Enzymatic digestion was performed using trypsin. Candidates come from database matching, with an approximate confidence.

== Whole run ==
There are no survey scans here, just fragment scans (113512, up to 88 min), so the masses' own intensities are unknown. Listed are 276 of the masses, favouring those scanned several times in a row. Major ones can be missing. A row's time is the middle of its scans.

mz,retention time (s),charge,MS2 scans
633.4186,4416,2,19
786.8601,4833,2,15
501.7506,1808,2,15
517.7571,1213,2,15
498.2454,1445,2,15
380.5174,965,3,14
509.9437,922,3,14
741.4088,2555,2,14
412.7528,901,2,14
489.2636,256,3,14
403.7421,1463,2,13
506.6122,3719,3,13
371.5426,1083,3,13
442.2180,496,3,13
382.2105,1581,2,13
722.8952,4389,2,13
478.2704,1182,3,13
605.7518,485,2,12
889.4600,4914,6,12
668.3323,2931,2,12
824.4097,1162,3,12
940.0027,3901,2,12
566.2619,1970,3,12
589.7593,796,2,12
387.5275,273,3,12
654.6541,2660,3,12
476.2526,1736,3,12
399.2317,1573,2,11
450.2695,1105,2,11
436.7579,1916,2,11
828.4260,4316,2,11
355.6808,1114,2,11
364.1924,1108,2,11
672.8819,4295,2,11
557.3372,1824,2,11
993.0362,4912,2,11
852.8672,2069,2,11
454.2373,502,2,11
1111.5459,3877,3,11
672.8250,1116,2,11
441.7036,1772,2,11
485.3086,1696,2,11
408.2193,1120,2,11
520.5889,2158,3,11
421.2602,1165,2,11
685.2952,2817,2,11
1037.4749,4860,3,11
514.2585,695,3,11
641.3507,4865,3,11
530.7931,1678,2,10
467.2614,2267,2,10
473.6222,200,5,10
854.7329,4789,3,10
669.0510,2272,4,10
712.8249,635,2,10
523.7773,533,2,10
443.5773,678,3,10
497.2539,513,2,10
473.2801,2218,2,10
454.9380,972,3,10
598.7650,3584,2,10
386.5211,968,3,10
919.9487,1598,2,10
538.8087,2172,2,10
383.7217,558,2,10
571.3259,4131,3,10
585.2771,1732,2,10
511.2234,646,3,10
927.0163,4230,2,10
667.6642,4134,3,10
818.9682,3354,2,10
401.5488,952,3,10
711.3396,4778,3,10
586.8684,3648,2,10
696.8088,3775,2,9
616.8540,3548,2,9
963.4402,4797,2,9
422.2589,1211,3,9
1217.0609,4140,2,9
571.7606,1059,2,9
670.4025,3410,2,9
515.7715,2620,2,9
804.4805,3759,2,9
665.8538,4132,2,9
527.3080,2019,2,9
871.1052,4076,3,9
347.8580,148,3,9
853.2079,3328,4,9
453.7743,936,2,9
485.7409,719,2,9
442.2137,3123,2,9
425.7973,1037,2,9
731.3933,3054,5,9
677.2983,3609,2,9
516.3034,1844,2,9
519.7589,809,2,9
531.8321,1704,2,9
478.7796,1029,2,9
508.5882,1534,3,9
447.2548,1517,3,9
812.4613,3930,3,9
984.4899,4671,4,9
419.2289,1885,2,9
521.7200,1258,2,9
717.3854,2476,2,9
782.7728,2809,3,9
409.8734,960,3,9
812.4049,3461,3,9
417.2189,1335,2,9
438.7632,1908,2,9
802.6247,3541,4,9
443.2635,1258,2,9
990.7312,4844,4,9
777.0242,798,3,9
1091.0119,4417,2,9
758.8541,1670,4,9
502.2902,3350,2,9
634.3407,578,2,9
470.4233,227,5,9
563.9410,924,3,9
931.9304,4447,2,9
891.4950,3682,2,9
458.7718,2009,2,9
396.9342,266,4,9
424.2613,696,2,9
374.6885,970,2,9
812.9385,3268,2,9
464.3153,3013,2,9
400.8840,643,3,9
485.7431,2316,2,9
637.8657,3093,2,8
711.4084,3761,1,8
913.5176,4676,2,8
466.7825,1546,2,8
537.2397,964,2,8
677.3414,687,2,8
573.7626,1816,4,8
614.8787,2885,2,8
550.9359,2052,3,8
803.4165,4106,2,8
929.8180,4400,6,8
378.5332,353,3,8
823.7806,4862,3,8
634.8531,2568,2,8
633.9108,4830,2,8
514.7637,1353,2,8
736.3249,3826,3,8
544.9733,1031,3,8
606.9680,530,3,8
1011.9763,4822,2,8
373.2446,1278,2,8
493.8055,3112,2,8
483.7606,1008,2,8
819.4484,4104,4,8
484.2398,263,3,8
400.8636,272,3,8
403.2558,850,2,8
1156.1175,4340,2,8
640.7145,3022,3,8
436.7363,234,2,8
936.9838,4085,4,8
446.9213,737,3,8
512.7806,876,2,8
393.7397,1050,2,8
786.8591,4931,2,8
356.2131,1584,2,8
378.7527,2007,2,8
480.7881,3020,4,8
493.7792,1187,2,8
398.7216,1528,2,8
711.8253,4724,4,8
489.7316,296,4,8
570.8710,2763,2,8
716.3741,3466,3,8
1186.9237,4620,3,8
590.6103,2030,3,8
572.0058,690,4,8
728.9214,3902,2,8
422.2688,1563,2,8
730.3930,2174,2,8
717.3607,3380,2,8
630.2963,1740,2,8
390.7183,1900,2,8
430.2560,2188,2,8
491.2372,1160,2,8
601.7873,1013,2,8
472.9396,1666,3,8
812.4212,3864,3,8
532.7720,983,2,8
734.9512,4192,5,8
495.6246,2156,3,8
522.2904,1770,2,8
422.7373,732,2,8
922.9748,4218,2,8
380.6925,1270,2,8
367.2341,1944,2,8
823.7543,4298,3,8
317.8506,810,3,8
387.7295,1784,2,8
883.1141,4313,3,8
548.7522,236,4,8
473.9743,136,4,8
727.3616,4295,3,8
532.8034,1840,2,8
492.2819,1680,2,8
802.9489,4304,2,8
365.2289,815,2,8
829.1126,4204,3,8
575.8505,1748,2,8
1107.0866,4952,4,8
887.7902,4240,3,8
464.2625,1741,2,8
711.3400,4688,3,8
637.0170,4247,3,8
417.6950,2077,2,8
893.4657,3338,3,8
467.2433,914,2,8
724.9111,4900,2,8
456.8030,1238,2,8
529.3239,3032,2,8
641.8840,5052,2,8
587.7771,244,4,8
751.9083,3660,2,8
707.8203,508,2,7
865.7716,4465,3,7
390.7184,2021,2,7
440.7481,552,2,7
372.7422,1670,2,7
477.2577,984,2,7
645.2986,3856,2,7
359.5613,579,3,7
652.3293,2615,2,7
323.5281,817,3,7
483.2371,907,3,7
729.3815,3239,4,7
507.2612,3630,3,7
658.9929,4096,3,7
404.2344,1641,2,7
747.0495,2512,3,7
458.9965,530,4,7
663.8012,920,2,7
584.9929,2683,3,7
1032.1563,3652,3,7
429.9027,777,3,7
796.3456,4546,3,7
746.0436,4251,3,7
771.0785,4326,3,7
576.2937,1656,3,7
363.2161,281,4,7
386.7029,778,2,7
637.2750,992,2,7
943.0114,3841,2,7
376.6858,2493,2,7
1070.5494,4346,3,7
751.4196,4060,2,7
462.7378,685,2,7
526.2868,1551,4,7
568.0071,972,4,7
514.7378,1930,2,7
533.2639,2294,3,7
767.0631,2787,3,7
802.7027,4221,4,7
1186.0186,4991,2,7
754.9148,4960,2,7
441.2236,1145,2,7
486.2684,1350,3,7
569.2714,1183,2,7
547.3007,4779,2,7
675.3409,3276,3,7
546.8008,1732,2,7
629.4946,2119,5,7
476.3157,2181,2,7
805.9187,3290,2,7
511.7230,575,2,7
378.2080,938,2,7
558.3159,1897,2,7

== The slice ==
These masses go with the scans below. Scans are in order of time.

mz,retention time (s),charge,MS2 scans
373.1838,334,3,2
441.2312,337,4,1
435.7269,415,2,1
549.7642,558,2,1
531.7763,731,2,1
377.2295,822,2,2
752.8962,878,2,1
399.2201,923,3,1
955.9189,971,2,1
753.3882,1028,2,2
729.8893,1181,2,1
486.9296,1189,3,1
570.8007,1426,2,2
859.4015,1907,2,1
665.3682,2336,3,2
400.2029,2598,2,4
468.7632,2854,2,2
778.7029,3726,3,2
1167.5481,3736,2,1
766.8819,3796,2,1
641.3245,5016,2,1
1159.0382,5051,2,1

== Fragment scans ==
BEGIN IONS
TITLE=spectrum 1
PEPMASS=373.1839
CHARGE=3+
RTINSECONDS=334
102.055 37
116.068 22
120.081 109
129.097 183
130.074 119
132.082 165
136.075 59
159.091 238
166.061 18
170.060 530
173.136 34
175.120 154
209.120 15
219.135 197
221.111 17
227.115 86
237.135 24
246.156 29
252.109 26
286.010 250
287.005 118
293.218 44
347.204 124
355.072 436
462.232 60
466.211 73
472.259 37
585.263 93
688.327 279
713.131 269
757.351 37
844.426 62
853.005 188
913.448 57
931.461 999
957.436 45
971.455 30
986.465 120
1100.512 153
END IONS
Rank 1: WSRPEDTAR [high, 99%]
Fragment assignments: E immonium at 102.055 | W immonium at 159.091 | y1 at 175.120 | y2 at 246.156 | y3 at 347.204 | y4 at 462.232 | y6 at 688.327 | y7 at 844.426 | y8-H2O at 913.448 | y8 at 931.461

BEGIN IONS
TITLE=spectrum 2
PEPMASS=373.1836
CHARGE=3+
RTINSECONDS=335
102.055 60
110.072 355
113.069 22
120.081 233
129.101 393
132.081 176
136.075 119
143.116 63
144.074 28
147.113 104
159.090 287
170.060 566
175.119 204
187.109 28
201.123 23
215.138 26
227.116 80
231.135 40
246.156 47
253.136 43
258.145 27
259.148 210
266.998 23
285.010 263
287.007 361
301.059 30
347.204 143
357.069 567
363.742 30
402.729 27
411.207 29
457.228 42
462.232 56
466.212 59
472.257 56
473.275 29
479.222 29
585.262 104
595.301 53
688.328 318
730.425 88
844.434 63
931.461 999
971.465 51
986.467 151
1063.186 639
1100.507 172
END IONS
The same precursor as scan 1 and at about the same time. Recurring here: that scan's y1, y2, y3, y4, y6, y7 and y8.
Rank 1: WSRPEDTAR [high, 99%]
Fragment assignments: E immonium at 102.055 | W immonium at 159.090 | y1 at 175.119 | y2 at 246.156 | y3 at 347.204 | y8-H2O(2+) at 457.228 | y4 at 462.232 | y6 at 688.328 | y7 at 844.434 | y8 at 931.461

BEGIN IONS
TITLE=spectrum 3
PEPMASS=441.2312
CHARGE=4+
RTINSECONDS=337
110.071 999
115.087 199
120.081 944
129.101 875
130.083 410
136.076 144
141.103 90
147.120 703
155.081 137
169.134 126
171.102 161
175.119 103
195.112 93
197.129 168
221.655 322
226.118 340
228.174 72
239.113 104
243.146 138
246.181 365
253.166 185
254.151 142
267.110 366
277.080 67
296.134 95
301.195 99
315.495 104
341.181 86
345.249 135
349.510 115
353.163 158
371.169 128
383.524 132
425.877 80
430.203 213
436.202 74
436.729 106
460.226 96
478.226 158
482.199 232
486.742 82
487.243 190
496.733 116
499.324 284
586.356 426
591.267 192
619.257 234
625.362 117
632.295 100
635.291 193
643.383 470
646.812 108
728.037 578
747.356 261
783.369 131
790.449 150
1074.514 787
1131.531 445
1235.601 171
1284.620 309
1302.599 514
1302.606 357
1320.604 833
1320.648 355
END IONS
Rank 1: HESQHKPQFGSGPVVK [high, 99%]
Fragment assignments: H immonium at 110.071 | F immonium at 120.081 | y1-H2O at 129.101 | int(GP) at 155.081 | int(PV-CO) at 169.134 | int(PV) at 197.129 | y4(2+) at 221.655 | int(PQ) at 226.118 | a2 at 239.113 | y2 at 246.181 | int(GPV) at 254.151 | b2 at 267.110 | int(SGPV) at 341.181 | y3 at 345.249 | parent-H2O(4+) at 436.729 | b8-NH3(2+) at 478.226 | b4 at 482.199 | b8(2+) at 486.742 | y5 at 499.324 | y6 at 586.356 | a5 at 591.267 | b5 at 619.257 | y7-H2O at 625.362 | b11(2+) at 632.295 | y7 at 643.383 | b6 at 747.356 | y8 at 790.449 | b12-H2O at 1302.599 | b12 at 1320.604

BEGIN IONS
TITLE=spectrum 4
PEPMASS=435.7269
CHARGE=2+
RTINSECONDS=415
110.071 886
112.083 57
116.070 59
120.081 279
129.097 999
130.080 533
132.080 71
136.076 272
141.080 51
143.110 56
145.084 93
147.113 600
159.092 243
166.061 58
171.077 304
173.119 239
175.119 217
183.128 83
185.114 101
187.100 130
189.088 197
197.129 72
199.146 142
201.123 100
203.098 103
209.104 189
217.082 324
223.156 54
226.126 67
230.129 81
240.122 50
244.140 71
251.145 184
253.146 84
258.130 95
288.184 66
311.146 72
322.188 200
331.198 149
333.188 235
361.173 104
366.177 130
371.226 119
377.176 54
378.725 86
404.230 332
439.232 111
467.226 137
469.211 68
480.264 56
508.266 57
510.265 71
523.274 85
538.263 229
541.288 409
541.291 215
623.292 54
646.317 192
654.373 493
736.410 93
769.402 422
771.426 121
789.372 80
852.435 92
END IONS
Rank 1: ESLHATGR [fairly high, 95%]
Fragment assignments: H immonium at 110.071 | y1 at 175.119 | a2 at 189.088 | b2 at 217.082 | int(LHA) at 322.188 | y3 at 333.188 | y4 at 404.230 | a4 at 439.232 | b4 at 467.226 | a5 at 510.265 | y5-H2O at 523.274 | b5 at 538.263 | y5 at 541.288 | y6 at 654.373

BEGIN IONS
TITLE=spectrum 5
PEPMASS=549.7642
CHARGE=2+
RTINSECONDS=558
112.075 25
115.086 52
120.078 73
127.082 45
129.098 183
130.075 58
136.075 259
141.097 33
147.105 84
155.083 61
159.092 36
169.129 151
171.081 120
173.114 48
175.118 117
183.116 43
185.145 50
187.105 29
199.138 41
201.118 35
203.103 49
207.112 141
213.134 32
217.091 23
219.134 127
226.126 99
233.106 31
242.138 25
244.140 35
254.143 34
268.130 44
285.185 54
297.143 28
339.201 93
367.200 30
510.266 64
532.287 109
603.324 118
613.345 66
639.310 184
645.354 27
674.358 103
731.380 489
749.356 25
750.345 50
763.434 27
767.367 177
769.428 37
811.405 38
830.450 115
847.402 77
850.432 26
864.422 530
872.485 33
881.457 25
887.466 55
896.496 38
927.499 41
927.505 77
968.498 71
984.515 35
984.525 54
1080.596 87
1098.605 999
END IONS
Rank 1: AYPQETFSR [high, 99%]
Fragment assignments: F immonium at 120.078 | Y immonium at 136.075 | y1 at 175.118 | a2 at 207.112 | y2-H2O at 244.140 | y4 at 510.266 | y5 at 639.310 | y6-H2O at 749.356 | y6-NH3 at 750.345 | y6 at 767.367 | y7-NH3 at 847.402 | y7 at 864.422

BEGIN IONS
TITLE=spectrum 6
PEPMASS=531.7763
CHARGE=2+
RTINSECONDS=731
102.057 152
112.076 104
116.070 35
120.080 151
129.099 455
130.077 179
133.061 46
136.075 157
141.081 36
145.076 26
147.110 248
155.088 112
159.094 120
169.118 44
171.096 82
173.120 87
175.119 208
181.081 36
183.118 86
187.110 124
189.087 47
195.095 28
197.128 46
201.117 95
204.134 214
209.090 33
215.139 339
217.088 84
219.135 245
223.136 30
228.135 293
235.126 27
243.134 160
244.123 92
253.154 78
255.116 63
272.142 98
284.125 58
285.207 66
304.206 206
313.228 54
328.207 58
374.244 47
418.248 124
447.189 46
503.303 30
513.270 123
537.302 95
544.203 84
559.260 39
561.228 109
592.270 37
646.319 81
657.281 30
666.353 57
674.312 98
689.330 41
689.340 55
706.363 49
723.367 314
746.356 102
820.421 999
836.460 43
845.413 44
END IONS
Rank 1: IEPGEYNIK [high, 99%]
Fragment assignments: E immonium at 102.057 | Y immonium at 136.075 | y1 at 147.110 | a2 at 215.139 | b2 at 243.134 | int(EPG) at 284.125 | y3 at 374.244 | int(PGEY) at 447.189 | y4 at 537.302 | int(PGEYN) at 561.228 | y5 at 666.353 | int(PGEYNI) at 674.312 | y6 at 723.367 | y7 at 820.421

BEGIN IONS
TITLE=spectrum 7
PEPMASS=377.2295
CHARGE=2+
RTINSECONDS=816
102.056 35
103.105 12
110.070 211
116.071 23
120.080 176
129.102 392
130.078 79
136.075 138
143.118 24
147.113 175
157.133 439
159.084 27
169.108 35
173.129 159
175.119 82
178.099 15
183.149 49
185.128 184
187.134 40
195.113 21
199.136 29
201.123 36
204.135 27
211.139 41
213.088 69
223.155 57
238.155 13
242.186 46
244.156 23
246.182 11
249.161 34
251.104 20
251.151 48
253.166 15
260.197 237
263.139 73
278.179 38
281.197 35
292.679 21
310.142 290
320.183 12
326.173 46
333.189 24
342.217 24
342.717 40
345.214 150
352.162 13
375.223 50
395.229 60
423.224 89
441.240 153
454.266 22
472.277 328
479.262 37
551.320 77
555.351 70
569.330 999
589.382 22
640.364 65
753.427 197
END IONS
Rank 1: LAPPDLK [high, 99%]
Fragment assignments: y1-H2O at 129.102 | y1 at 147.113 | a2 at 157.133 | b2 at 185.128 | int(PP) at 195.113 | int(PD) at 213.088 | y2-H2O at 242.186 | y2 at 260.197 | int(PPD) at 310.142 | int(PDL) at 326.173 | y3 at 375.223 | int(PPDL) at 423.224 | y4-H2O at 454.266 | y4 at 472.277 | y5-H2O at 551.320 | y5 at 569.330 | y6 at 640.364

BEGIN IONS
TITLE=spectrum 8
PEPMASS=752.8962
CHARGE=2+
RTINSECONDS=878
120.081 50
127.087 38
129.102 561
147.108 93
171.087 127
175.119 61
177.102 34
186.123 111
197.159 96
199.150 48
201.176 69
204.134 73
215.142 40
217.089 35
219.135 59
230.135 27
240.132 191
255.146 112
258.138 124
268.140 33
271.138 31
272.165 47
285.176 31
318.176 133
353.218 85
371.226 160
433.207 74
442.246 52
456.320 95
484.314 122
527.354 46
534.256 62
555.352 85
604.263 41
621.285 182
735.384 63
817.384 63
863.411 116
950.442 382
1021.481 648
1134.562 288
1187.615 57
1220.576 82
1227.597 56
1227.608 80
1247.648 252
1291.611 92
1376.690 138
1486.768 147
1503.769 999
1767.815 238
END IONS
Rank 1: KELIASIESTDNGK [high, 99%]
Fragment assignments: y1-H2O at 129.102 | y2-H2O at 186.123 | y2 at 204.134 | b2-H2O at 240.132 | y3 at 318.176 | b3-H2O at 353.218 | b3 at 371.226 | y4 at 433.207 | a4 at 456.320 | b4 at 484.314 | a5 at 527.354 | y5 at 534.256 | b5 at 555.352 | y6-NH3 at 604.263 | y6 at 621.285 | y8 at 863.411 | y9 at 950.442 | y10 at 1021.481 | y11 at 1134.562 | b11 at 1187.615 | y12 at 1247.648 | y13 at 1376.690

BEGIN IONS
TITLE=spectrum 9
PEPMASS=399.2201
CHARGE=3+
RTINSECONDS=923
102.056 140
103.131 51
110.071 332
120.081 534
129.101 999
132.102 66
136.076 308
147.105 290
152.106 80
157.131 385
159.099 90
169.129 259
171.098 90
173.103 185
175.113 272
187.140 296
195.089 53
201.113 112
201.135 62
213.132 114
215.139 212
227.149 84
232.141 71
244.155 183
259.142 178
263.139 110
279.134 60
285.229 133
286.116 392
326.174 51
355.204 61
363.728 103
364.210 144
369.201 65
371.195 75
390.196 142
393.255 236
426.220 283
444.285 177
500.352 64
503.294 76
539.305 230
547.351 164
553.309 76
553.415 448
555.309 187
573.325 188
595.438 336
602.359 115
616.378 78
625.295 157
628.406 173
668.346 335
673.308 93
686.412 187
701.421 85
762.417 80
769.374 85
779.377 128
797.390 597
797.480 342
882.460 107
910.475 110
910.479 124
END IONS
Rank 1: LTAIEELGHGR [high, 99%]
Fragment assignments: E immonium at 102.056 | H immonium at 110.071 | b2 at 215.139 | y2 at 232.141 | y3 at 369.201 | y7-H2O(2+) at 390.196 | y4 at 426.220 | y5 at 539.305 | y6 at 668.346 | y7-H2O at 779.377 | y7 at 797.390 | y8 at 910.475

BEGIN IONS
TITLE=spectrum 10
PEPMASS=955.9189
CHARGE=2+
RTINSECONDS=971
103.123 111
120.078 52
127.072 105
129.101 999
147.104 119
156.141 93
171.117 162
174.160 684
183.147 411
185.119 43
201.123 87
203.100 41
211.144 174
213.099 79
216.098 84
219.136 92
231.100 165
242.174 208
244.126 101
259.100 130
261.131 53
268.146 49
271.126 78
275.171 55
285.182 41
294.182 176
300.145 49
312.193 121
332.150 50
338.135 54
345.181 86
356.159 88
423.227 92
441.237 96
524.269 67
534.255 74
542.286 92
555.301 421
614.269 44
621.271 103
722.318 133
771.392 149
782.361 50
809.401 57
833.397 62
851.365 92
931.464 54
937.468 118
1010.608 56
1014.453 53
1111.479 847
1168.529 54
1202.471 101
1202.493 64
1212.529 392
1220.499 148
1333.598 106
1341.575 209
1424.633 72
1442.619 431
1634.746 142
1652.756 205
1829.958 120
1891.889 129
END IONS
Rank 1: EEPITETPYETSEEEK [high, 98%]
Fragment assignments: y1-H2O at 129.101 | a2 at 231.100 | int(PIT-H2O) at 294.182 | int(PIT) at 312.193 | b3-H2O at 338.135 | int(EPIT) at 441.237 | int(PITET) at 542.286 | y5 at 621.271 | y6 at 722.318 | b7-H2O at 782.361 | y7 at 851.365 | y9 at 1111.479 | y10 at 1212.529 | y11 at 1341.575 | y12 at 1442.619 | y14-H2O at 1634.746 | y14 at 1652.756

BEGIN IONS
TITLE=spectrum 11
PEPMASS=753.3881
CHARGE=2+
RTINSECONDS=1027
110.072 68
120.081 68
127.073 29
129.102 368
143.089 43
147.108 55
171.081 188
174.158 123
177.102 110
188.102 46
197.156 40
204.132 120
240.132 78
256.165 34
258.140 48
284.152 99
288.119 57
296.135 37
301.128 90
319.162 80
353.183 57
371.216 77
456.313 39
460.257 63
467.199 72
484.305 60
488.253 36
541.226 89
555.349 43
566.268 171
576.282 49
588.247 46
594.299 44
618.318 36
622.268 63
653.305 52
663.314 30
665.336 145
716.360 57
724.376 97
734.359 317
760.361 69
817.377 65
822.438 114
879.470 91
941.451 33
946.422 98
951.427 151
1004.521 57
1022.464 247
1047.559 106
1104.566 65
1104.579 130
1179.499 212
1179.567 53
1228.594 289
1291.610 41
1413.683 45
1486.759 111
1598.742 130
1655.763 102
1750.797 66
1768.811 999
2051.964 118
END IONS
Against scan 8, the neutral mass is about 0.98 Da heavier. Shared peaks include scan 8's b5 and y2. Shifted by that mass: scan 8's y3 to 319.162, y6 to 622.268, y9 to 951.427, y10 to 1022.464.
Rank 1: KELIASIESTDN[+0.9840]GK [fairly high, 90%]
Fragment assignments: y1-H2O at 129.102 | y2 at 204.132 | b2-H2O at 240.132 | y3 at 319.162 | b5 at 555.349 | y6 at 622.268 | y9 at 951.427 | y10 at 1022.464

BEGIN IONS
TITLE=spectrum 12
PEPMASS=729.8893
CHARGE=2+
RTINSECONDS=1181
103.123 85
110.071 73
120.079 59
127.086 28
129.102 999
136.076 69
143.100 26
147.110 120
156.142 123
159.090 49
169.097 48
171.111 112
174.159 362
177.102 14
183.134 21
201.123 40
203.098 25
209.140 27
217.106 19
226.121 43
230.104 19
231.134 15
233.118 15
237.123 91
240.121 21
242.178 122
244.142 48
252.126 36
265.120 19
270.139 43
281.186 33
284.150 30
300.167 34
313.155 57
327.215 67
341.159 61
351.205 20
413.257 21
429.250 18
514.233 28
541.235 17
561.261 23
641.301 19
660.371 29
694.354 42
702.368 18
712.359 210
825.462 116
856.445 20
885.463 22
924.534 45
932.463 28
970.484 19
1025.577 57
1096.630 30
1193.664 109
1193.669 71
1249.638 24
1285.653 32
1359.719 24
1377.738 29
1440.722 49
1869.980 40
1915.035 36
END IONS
Rank 1: TYPATVLVVSHDR at M+1 [medium, 65%]
Fragment assignments: H immonium at 110.071 | Y immonium at 136.076 | a2 at 237.123 | b2 at 265.120 | y4 at 514.233 | y6-H2O at 694.354 | y7 at 825.462 | y8 at 924.534 | y9 at 1025.577 | y10 at 1096.630 | y11 at 1193.664

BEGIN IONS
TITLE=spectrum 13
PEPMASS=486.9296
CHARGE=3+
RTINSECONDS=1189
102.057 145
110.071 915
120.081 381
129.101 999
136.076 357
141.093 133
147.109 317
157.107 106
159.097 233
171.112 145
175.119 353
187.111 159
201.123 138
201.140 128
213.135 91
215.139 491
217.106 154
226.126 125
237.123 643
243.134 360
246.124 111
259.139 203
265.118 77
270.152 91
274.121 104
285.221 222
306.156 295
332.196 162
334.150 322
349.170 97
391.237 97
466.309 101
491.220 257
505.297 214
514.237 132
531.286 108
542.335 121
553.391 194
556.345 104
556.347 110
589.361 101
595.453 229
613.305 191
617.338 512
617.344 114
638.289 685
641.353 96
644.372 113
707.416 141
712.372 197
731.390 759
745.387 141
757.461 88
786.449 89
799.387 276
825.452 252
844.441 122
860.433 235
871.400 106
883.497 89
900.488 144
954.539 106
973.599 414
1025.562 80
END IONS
Rank 1: TYPATVLVVSHDR at M+1 [fairly high, 95%]
Fragment assignments: H immonium at 110.071 | Y immonium at 136.076 | y1-H2O at 157.107 | y1 at 175.119 | a2 at 237.123 | b2 at 265.118 | y4 at 514.237 | y5 at 613.305 | y6 at 712.372 | y7 at 825.452

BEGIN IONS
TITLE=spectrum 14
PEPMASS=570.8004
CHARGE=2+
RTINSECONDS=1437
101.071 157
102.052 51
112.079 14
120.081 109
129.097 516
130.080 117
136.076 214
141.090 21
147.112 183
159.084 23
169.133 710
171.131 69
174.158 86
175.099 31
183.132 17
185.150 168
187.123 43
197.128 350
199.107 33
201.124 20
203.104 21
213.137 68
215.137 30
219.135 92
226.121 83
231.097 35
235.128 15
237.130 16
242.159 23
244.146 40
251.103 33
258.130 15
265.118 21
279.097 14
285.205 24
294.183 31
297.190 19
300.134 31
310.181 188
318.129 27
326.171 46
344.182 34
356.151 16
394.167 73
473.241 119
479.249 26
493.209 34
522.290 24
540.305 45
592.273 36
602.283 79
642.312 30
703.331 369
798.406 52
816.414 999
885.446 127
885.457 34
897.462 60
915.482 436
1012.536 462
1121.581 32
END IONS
Rank 1: GAPVLTEYYK [high, 99%]
Fragment assignments: a2 at 101.071 | Y immonium at 136.076 | y1 at 147.112 | int(PV-CO) at 169.133 | int(PV) at 197.128 | int(TE-CO) at 203.104 | int(LT) at 215.137 | b3 at 226.121 | int(TE) at 231.097 | int(LTE-H2O) at 326.171 | int(LTE) at 344.182 | y3 at 473.241 | int(PVLTE) at 540.305 | y4 at 602.283 | y5 at 703.331 | y6-H2O at 798.406 | y6 at 816.414 | y7 at 915.482 | y8 at 1012.536

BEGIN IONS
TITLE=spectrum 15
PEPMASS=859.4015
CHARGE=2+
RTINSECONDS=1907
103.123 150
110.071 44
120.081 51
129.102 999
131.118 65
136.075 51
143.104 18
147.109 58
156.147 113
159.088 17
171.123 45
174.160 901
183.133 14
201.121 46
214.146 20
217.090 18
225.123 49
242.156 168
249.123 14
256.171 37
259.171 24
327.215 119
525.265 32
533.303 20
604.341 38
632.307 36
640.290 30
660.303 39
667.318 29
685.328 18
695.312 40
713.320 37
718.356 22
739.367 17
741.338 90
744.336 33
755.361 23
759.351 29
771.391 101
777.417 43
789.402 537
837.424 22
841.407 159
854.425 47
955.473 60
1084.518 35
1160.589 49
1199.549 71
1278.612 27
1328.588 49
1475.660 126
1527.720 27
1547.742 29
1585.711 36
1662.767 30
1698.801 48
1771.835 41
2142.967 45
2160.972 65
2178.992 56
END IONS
Rank 1: IQFEDETLTDNTYK at M+1 [fairly high, 90%]
Fragment assignments: F immonium at 120.081 | y1-H2O at 129.102 | Y immonium at 136.075 | b2-NH3 at 225.123 | y4 at 525.265 | y5 at 640.290 | y6 at 741.338 | y7 at 854.425 | y8 at 955.473 | y9 at 1084.518 | y10 at 1199.549 | y11 at 1328.588 | y12 at 1475.660 | y13-H2O at 1585.711

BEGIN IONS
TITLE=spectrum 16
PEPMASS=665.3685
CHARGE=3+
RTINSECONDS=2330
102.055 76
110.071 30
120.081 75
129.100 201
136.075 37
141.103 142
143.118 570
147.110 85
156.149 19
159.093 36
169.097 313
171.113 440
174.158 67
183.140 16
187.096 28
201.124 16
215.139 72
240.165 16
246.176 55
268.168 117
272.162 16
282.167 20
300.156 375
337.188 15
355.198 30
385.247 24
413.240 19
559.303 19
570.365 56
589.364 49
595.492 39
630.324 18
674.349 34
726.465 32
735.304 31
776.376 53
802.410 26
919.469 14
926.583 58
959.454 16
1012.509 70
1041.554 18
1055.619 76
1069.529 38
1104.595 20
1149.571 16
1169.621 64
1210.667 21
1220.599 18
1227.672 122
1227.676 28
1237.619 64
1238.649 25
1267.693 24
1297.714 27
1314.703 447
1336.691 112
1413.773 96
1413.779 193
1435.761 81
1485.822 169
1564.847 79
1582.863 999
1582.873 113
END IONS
Rank 1: GIEIPAVSGDESLRPQVVK [high, 99%]
Fragment assignments: E immonium at 102.055 | a2 at 143.118 | y1 at 147.110 | b2 at 171.113 | int(PAV) at 268.168 | a3 at 272.162 | b3 at 300.156 | int(PAVS) at 355.198 | a4 at 385.247 | b4 at 413.240 | y5 at 570.365 | y6 at 726.465 | y8 at 926.583 | y9 at 1055.619 | y11 at 1227.672 | y12 at 1314.703 | y13 at 1413.773 | y15-NH3 at 1564.847

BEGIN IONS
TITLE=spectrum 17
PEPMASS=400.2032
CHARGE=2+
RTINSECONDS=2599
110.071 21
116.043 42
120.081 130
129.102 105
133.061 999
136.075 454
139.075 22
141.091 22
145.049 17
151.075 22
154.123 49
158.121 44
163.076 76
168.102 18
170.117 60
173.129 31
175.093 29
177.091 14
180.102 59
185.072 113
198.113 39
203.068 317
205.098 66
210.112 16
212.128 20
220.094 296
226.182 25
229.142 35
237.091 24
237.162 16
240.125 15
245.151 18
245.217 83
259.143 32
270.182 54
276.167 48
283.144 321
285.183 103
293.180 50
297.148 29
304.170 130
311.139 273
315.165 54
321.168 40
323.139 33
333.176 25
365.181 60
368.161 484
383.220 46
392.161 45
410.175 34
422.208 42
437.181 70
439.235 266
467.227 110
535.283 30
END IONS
Rank 1: YFGVLSN [fairly high, 95%]
Fragment assignments: F immonium at 120.081 | y1 at 133.061 | Y immonium at 136.075 | y2-NH3 at 203.068 | int(FG) at 205.098 | y2 at 220.094 | int(GVL) at 270.182 | a2 at 283.144 | b2 at 311.139 | y3-H2O at 315.165 | y3 at 333.176 | b3 at 368.161 | a4 at 439.235 | b4 at 467.227

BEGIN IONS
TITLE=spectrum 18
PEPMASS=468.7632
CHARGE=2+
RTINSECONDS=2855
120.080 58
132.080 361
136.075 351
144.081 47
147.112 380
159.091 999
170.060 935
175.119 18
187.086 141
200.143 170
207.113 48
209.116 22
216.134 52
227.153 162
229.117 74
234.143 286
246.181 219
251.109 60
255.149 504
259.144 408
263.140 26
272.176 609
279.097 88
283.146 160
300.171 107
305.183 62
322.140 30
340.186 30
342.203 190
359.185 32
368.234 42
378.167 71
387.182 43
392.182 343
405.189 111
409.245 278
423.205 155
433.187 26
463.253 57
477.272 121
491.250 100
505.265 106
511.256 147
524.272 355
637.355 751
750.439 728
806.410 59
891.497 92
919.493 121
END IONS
Rank 1: WLIDYVK [high, 99%]
Fragment assignments: Y immonium at 136.075 | y1 at 147.112 | W immonium at 159.091 | int(ID) at 229.117 | y2 at 246.181 | int(YV) at 263.140 | a2 at 272.176 | int(DY) at 279.097 | b2 at 300.171 | int(LID) at 342.203 | int(DYV) at 378.167 | int(IDY) at 392.182 | y3 at 409.245 | int(IDYV) at 491.250 | int(LIDY) at 505.265 | y4 at 524.272 | y5 at 637.355 | y6 at 750.439

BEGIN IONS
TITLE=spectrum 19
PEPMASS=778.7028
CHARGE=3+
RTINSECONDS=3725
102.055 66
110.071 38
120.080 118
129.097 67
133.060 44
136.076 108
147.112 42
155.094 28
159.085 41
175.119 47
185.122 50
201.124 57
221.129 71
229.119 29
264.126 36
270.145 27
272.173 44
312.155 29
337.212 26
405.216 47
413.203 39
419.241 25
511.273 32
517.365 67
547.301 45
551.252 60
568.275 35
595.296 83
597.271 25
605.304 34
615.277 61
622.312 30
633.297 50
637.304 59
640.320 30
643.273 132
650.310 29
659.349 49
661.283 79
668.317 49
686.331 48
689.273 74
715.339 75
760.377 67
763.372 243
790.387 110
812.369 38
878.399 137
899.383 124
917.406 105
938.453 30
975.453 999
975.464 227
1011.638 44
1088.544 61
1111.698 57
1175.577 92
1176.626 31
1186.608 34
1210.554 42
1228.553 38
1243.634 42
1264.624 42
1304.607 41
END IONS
Rank 1: QYLYFDSIESLPDSEQFPR [high, 99%]
Fragment assignments: E immonium at 102.055 | F immonium at 120.080 | Y immonium at 136.076 | y1 at 175.119 | int(SI) at 201.124 | y2 at 272.173 | b3 at 405.216 | int(SLPD) at 413.203 | y3 at 419.241 | y4 at 547.301 | b4-NH3 at 551.252 | b4 at 568.275 | b5 at 715.339 | y6 at 763.372 | b6-H2O at 812.369 | y7 at 878.399 | b7-H2O at 899.383 | b7 at 917.406 | y8 at 975.453 | y9 at 1088.544 | y10 at 1175.577 | b10-H2O at 1228.553 | y11 at 1304.607

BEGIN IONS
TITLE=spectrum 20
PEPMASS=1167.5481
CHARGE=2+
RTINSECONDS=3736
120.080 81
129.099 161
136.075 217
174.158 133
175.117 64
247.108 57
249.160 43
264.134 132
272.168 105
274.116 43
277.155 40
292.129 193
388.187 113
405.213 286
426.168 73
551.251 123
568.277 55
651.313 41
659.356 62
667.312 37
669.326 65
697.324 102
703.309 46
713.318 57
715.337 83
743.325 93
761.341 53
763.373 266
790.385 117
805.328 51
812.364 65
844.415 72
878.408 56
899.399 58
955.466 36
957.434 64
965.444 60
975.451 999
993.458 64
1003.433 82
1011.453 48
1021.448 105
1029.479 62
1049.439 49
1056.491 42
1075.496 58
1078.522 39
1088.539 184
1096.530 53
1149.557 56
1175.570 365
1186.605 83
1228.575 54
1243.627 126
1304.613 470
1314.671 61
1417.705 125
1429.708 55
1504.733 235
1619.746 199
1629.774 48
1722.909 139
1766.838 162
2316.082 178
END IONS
The same neutral mass as scan 19, at another charge and at about the same time. The peaks in common include scan 19's y1, y2, y6, y7, y8, y9, y10 and y11.
Rank 1: QYLYFDSIESLPDSEQFPR [high, 99%]
Fragment assignments: F immonium at 120.080 | Y immonium at 136.075 | y1 at 175.117 | int(YL-CO) at 249.160 | a2 at 264.134 | y2 at 272.168 | b2-H2O at 274.116 | int(YL) at 277.155 | b2 at 292.129 | b3-NH3 at 388.187 | b3 at 405.213 | int(YFD) at 426.168 | b4-NH3 at 551.251 | b4 at 568.277 | b5-H2O at 697.324 | b5 at 715.337 | y6 at 763.373 | b6-H2O at 812.364 | y7 at 878.408 | b7-H2O at 899.399 | y8-H2O at 957.434 | y16(2+) at 965.444 | y8 at 975.451 | y9 at 1088.539 | y10 at 1175.570 | b10-H2O at 1228.575 | y11 at 1304.613 | y12 at 1417.705 | y13 at 1504.733 | y14 at 1619.746 | y15 at 1766.838

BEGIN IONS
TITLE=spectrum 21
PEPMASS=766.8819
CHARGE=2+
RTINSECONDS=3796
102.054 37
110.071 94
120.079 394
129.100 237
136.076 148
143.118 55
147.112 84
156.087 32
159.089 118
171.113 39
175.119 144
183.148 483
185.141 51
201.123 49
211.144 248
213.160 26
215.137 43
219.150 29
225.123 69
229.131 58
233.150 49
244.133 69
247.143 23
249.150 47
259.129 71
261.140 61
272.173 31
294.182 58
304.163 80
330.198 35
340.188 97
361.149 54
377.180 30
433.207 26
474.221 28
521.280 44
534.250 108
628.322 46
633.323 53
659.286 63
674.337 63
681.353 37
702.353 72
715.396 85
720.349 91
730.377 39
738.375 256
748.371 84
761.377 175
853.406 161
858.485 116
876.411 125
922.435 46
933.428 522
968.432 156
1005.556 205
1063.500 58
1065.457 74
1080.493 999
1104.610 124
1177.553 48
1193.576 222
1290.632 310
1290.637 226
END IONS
Rank 1: [+42.0106]-SIPIFGDQVTEER [high, 99%]
Fragment assignments: a1 at 102.054 | F immonium at 120.079 | y1 at 175.119 | int(IP-CO) at 183.148 | int(VT) at 201.123 | int(IP) at 211.144 | a2 at 215.137 | b2-H2O at 225.123 | y2 at 304.163 | b3 at 340.188 | y3 at 433.207 | y4 at 534.250 | y5 at 633.323 | y12(2+) at 702.353 | y6 at 761.377 | y7 at 876.411 | y8 at 933.428 | y9 at 1080.493 | y10 at 1193.576 | y11 at 1290.632

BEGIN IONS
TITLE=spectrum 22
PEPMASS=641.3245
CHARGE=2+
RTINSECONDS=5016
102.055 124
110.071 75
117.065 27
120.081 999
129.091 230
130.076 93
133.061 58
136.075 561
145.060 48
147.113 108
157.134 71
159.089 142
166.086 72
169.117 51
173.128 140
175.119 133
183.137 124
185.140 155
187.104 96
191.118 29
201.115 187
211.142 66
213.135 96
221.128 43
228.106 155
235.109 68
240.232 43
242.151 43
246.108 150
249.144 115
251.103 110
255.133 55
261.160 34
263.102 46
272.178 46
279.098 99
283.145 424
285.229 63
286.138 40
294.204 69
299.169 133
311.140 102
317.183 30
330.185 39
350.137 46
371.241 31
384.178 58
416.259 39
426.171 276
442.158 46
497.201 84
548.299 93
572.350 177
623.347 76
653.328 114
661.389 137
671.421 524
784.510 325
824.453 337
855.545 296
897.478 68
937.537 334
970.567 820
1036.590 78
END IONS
Rank 1: no peptide assigned

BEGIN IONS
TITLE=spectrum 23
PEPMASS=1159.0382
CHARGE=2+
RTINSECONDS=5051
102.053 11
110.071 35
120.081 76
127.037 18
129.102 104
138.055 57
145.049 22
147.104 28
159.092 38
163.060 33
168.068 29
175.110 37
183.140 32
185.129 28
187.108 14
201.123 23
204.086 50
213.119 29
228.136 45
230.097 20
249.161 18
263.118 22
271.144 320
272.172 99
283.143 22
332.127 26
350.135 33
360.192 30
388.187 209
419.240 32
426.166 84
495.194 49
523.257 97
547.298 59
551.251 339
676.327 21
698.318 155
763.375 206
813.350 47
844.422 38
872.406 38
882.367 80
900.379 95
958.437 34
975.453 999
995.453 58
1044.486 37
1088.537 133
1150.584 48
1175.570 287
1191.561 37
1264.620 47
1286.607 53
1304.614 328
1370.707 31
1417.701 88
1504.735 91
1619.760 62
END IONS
Relative to scan 20, the neutral mass is about 17.02 Da lighter. Shared peaks include that scan's y6, y8, y9, y10, y11, y12, y13 and y14. Shifted by that mass: that scan's b3 to 388.187, b4 to 551.251, b5 to 698.318.
Rank 1: [-17.0265]-QYLYFDSIESLPDSEQFPR [high, 99%]
Fragment assignments: F immonium at 120.081 | int(SI) at 201.123 | y2 at 272.172 | int(FDS-H2O) at 332.127 | int(FDS) at 350.135 | a3 at 360.192 | b3 at 388.187 | y3 at 419.240 | int(YFD) at 426.166 | a4 at 523.257 | y4 at 547.298 | b4 at 551.251 | b5 at 698.318 | y6 at 763.375 | b6 at 813.350 | b7-H2O at 882.367 | b7 at 900.379 | y8-NH3 at 958.437 | y8 at 975.453 | b8-H2O at 995.453 | y9 at 1088.537 | y10 at 1175.570 | y11-H2O at 1286.607 | y11 at 1304.614 | y12 at 1417.701 | y13 at 1504.735 | y14 at 1619.760

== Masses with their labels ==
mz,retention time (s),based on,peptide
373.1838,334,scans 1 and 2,WSRPEDTAR
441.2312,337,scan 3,HESQHKPQFGSGPVVK
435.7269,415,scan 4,ESLHATGR
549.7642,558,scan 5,AYPQETFSR
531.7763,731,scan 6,IEPGEYNIK
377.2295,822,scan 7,LAPPDLK
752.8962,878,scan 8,KELIASIESTDNGK
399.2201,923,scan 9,LTAIEELGHGR
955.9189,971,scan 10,EEPITETPYETSEEEK
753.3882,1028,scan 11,KELIASIESTDN[+0.9840]GK
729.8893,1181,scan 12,TYPATVLVVSHDR at M+1 (uncertain)
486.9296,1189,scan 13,TYPATVLVVSHDR at M+1
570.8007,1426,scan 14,GAPVLTEYYK
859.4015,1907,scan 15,IQFEDETLTDNTYK at M+1
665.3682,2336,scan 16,GIEIPAVSGDESLRPQVVK
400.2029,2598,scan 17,YFGVLSN
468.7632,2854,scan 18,WLIDYVK
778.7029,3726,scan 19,QYLYFDSIESLPDSEQFPR
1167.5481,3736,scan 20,QYLYFDSIESLPDSEQFPR
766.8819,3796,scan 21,[+42.0106]-SIPIFGDQVTEER
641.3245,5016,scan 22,unknown
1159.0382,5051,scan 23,[-17.0265]-QYLYFDSIESLPDSEQFPR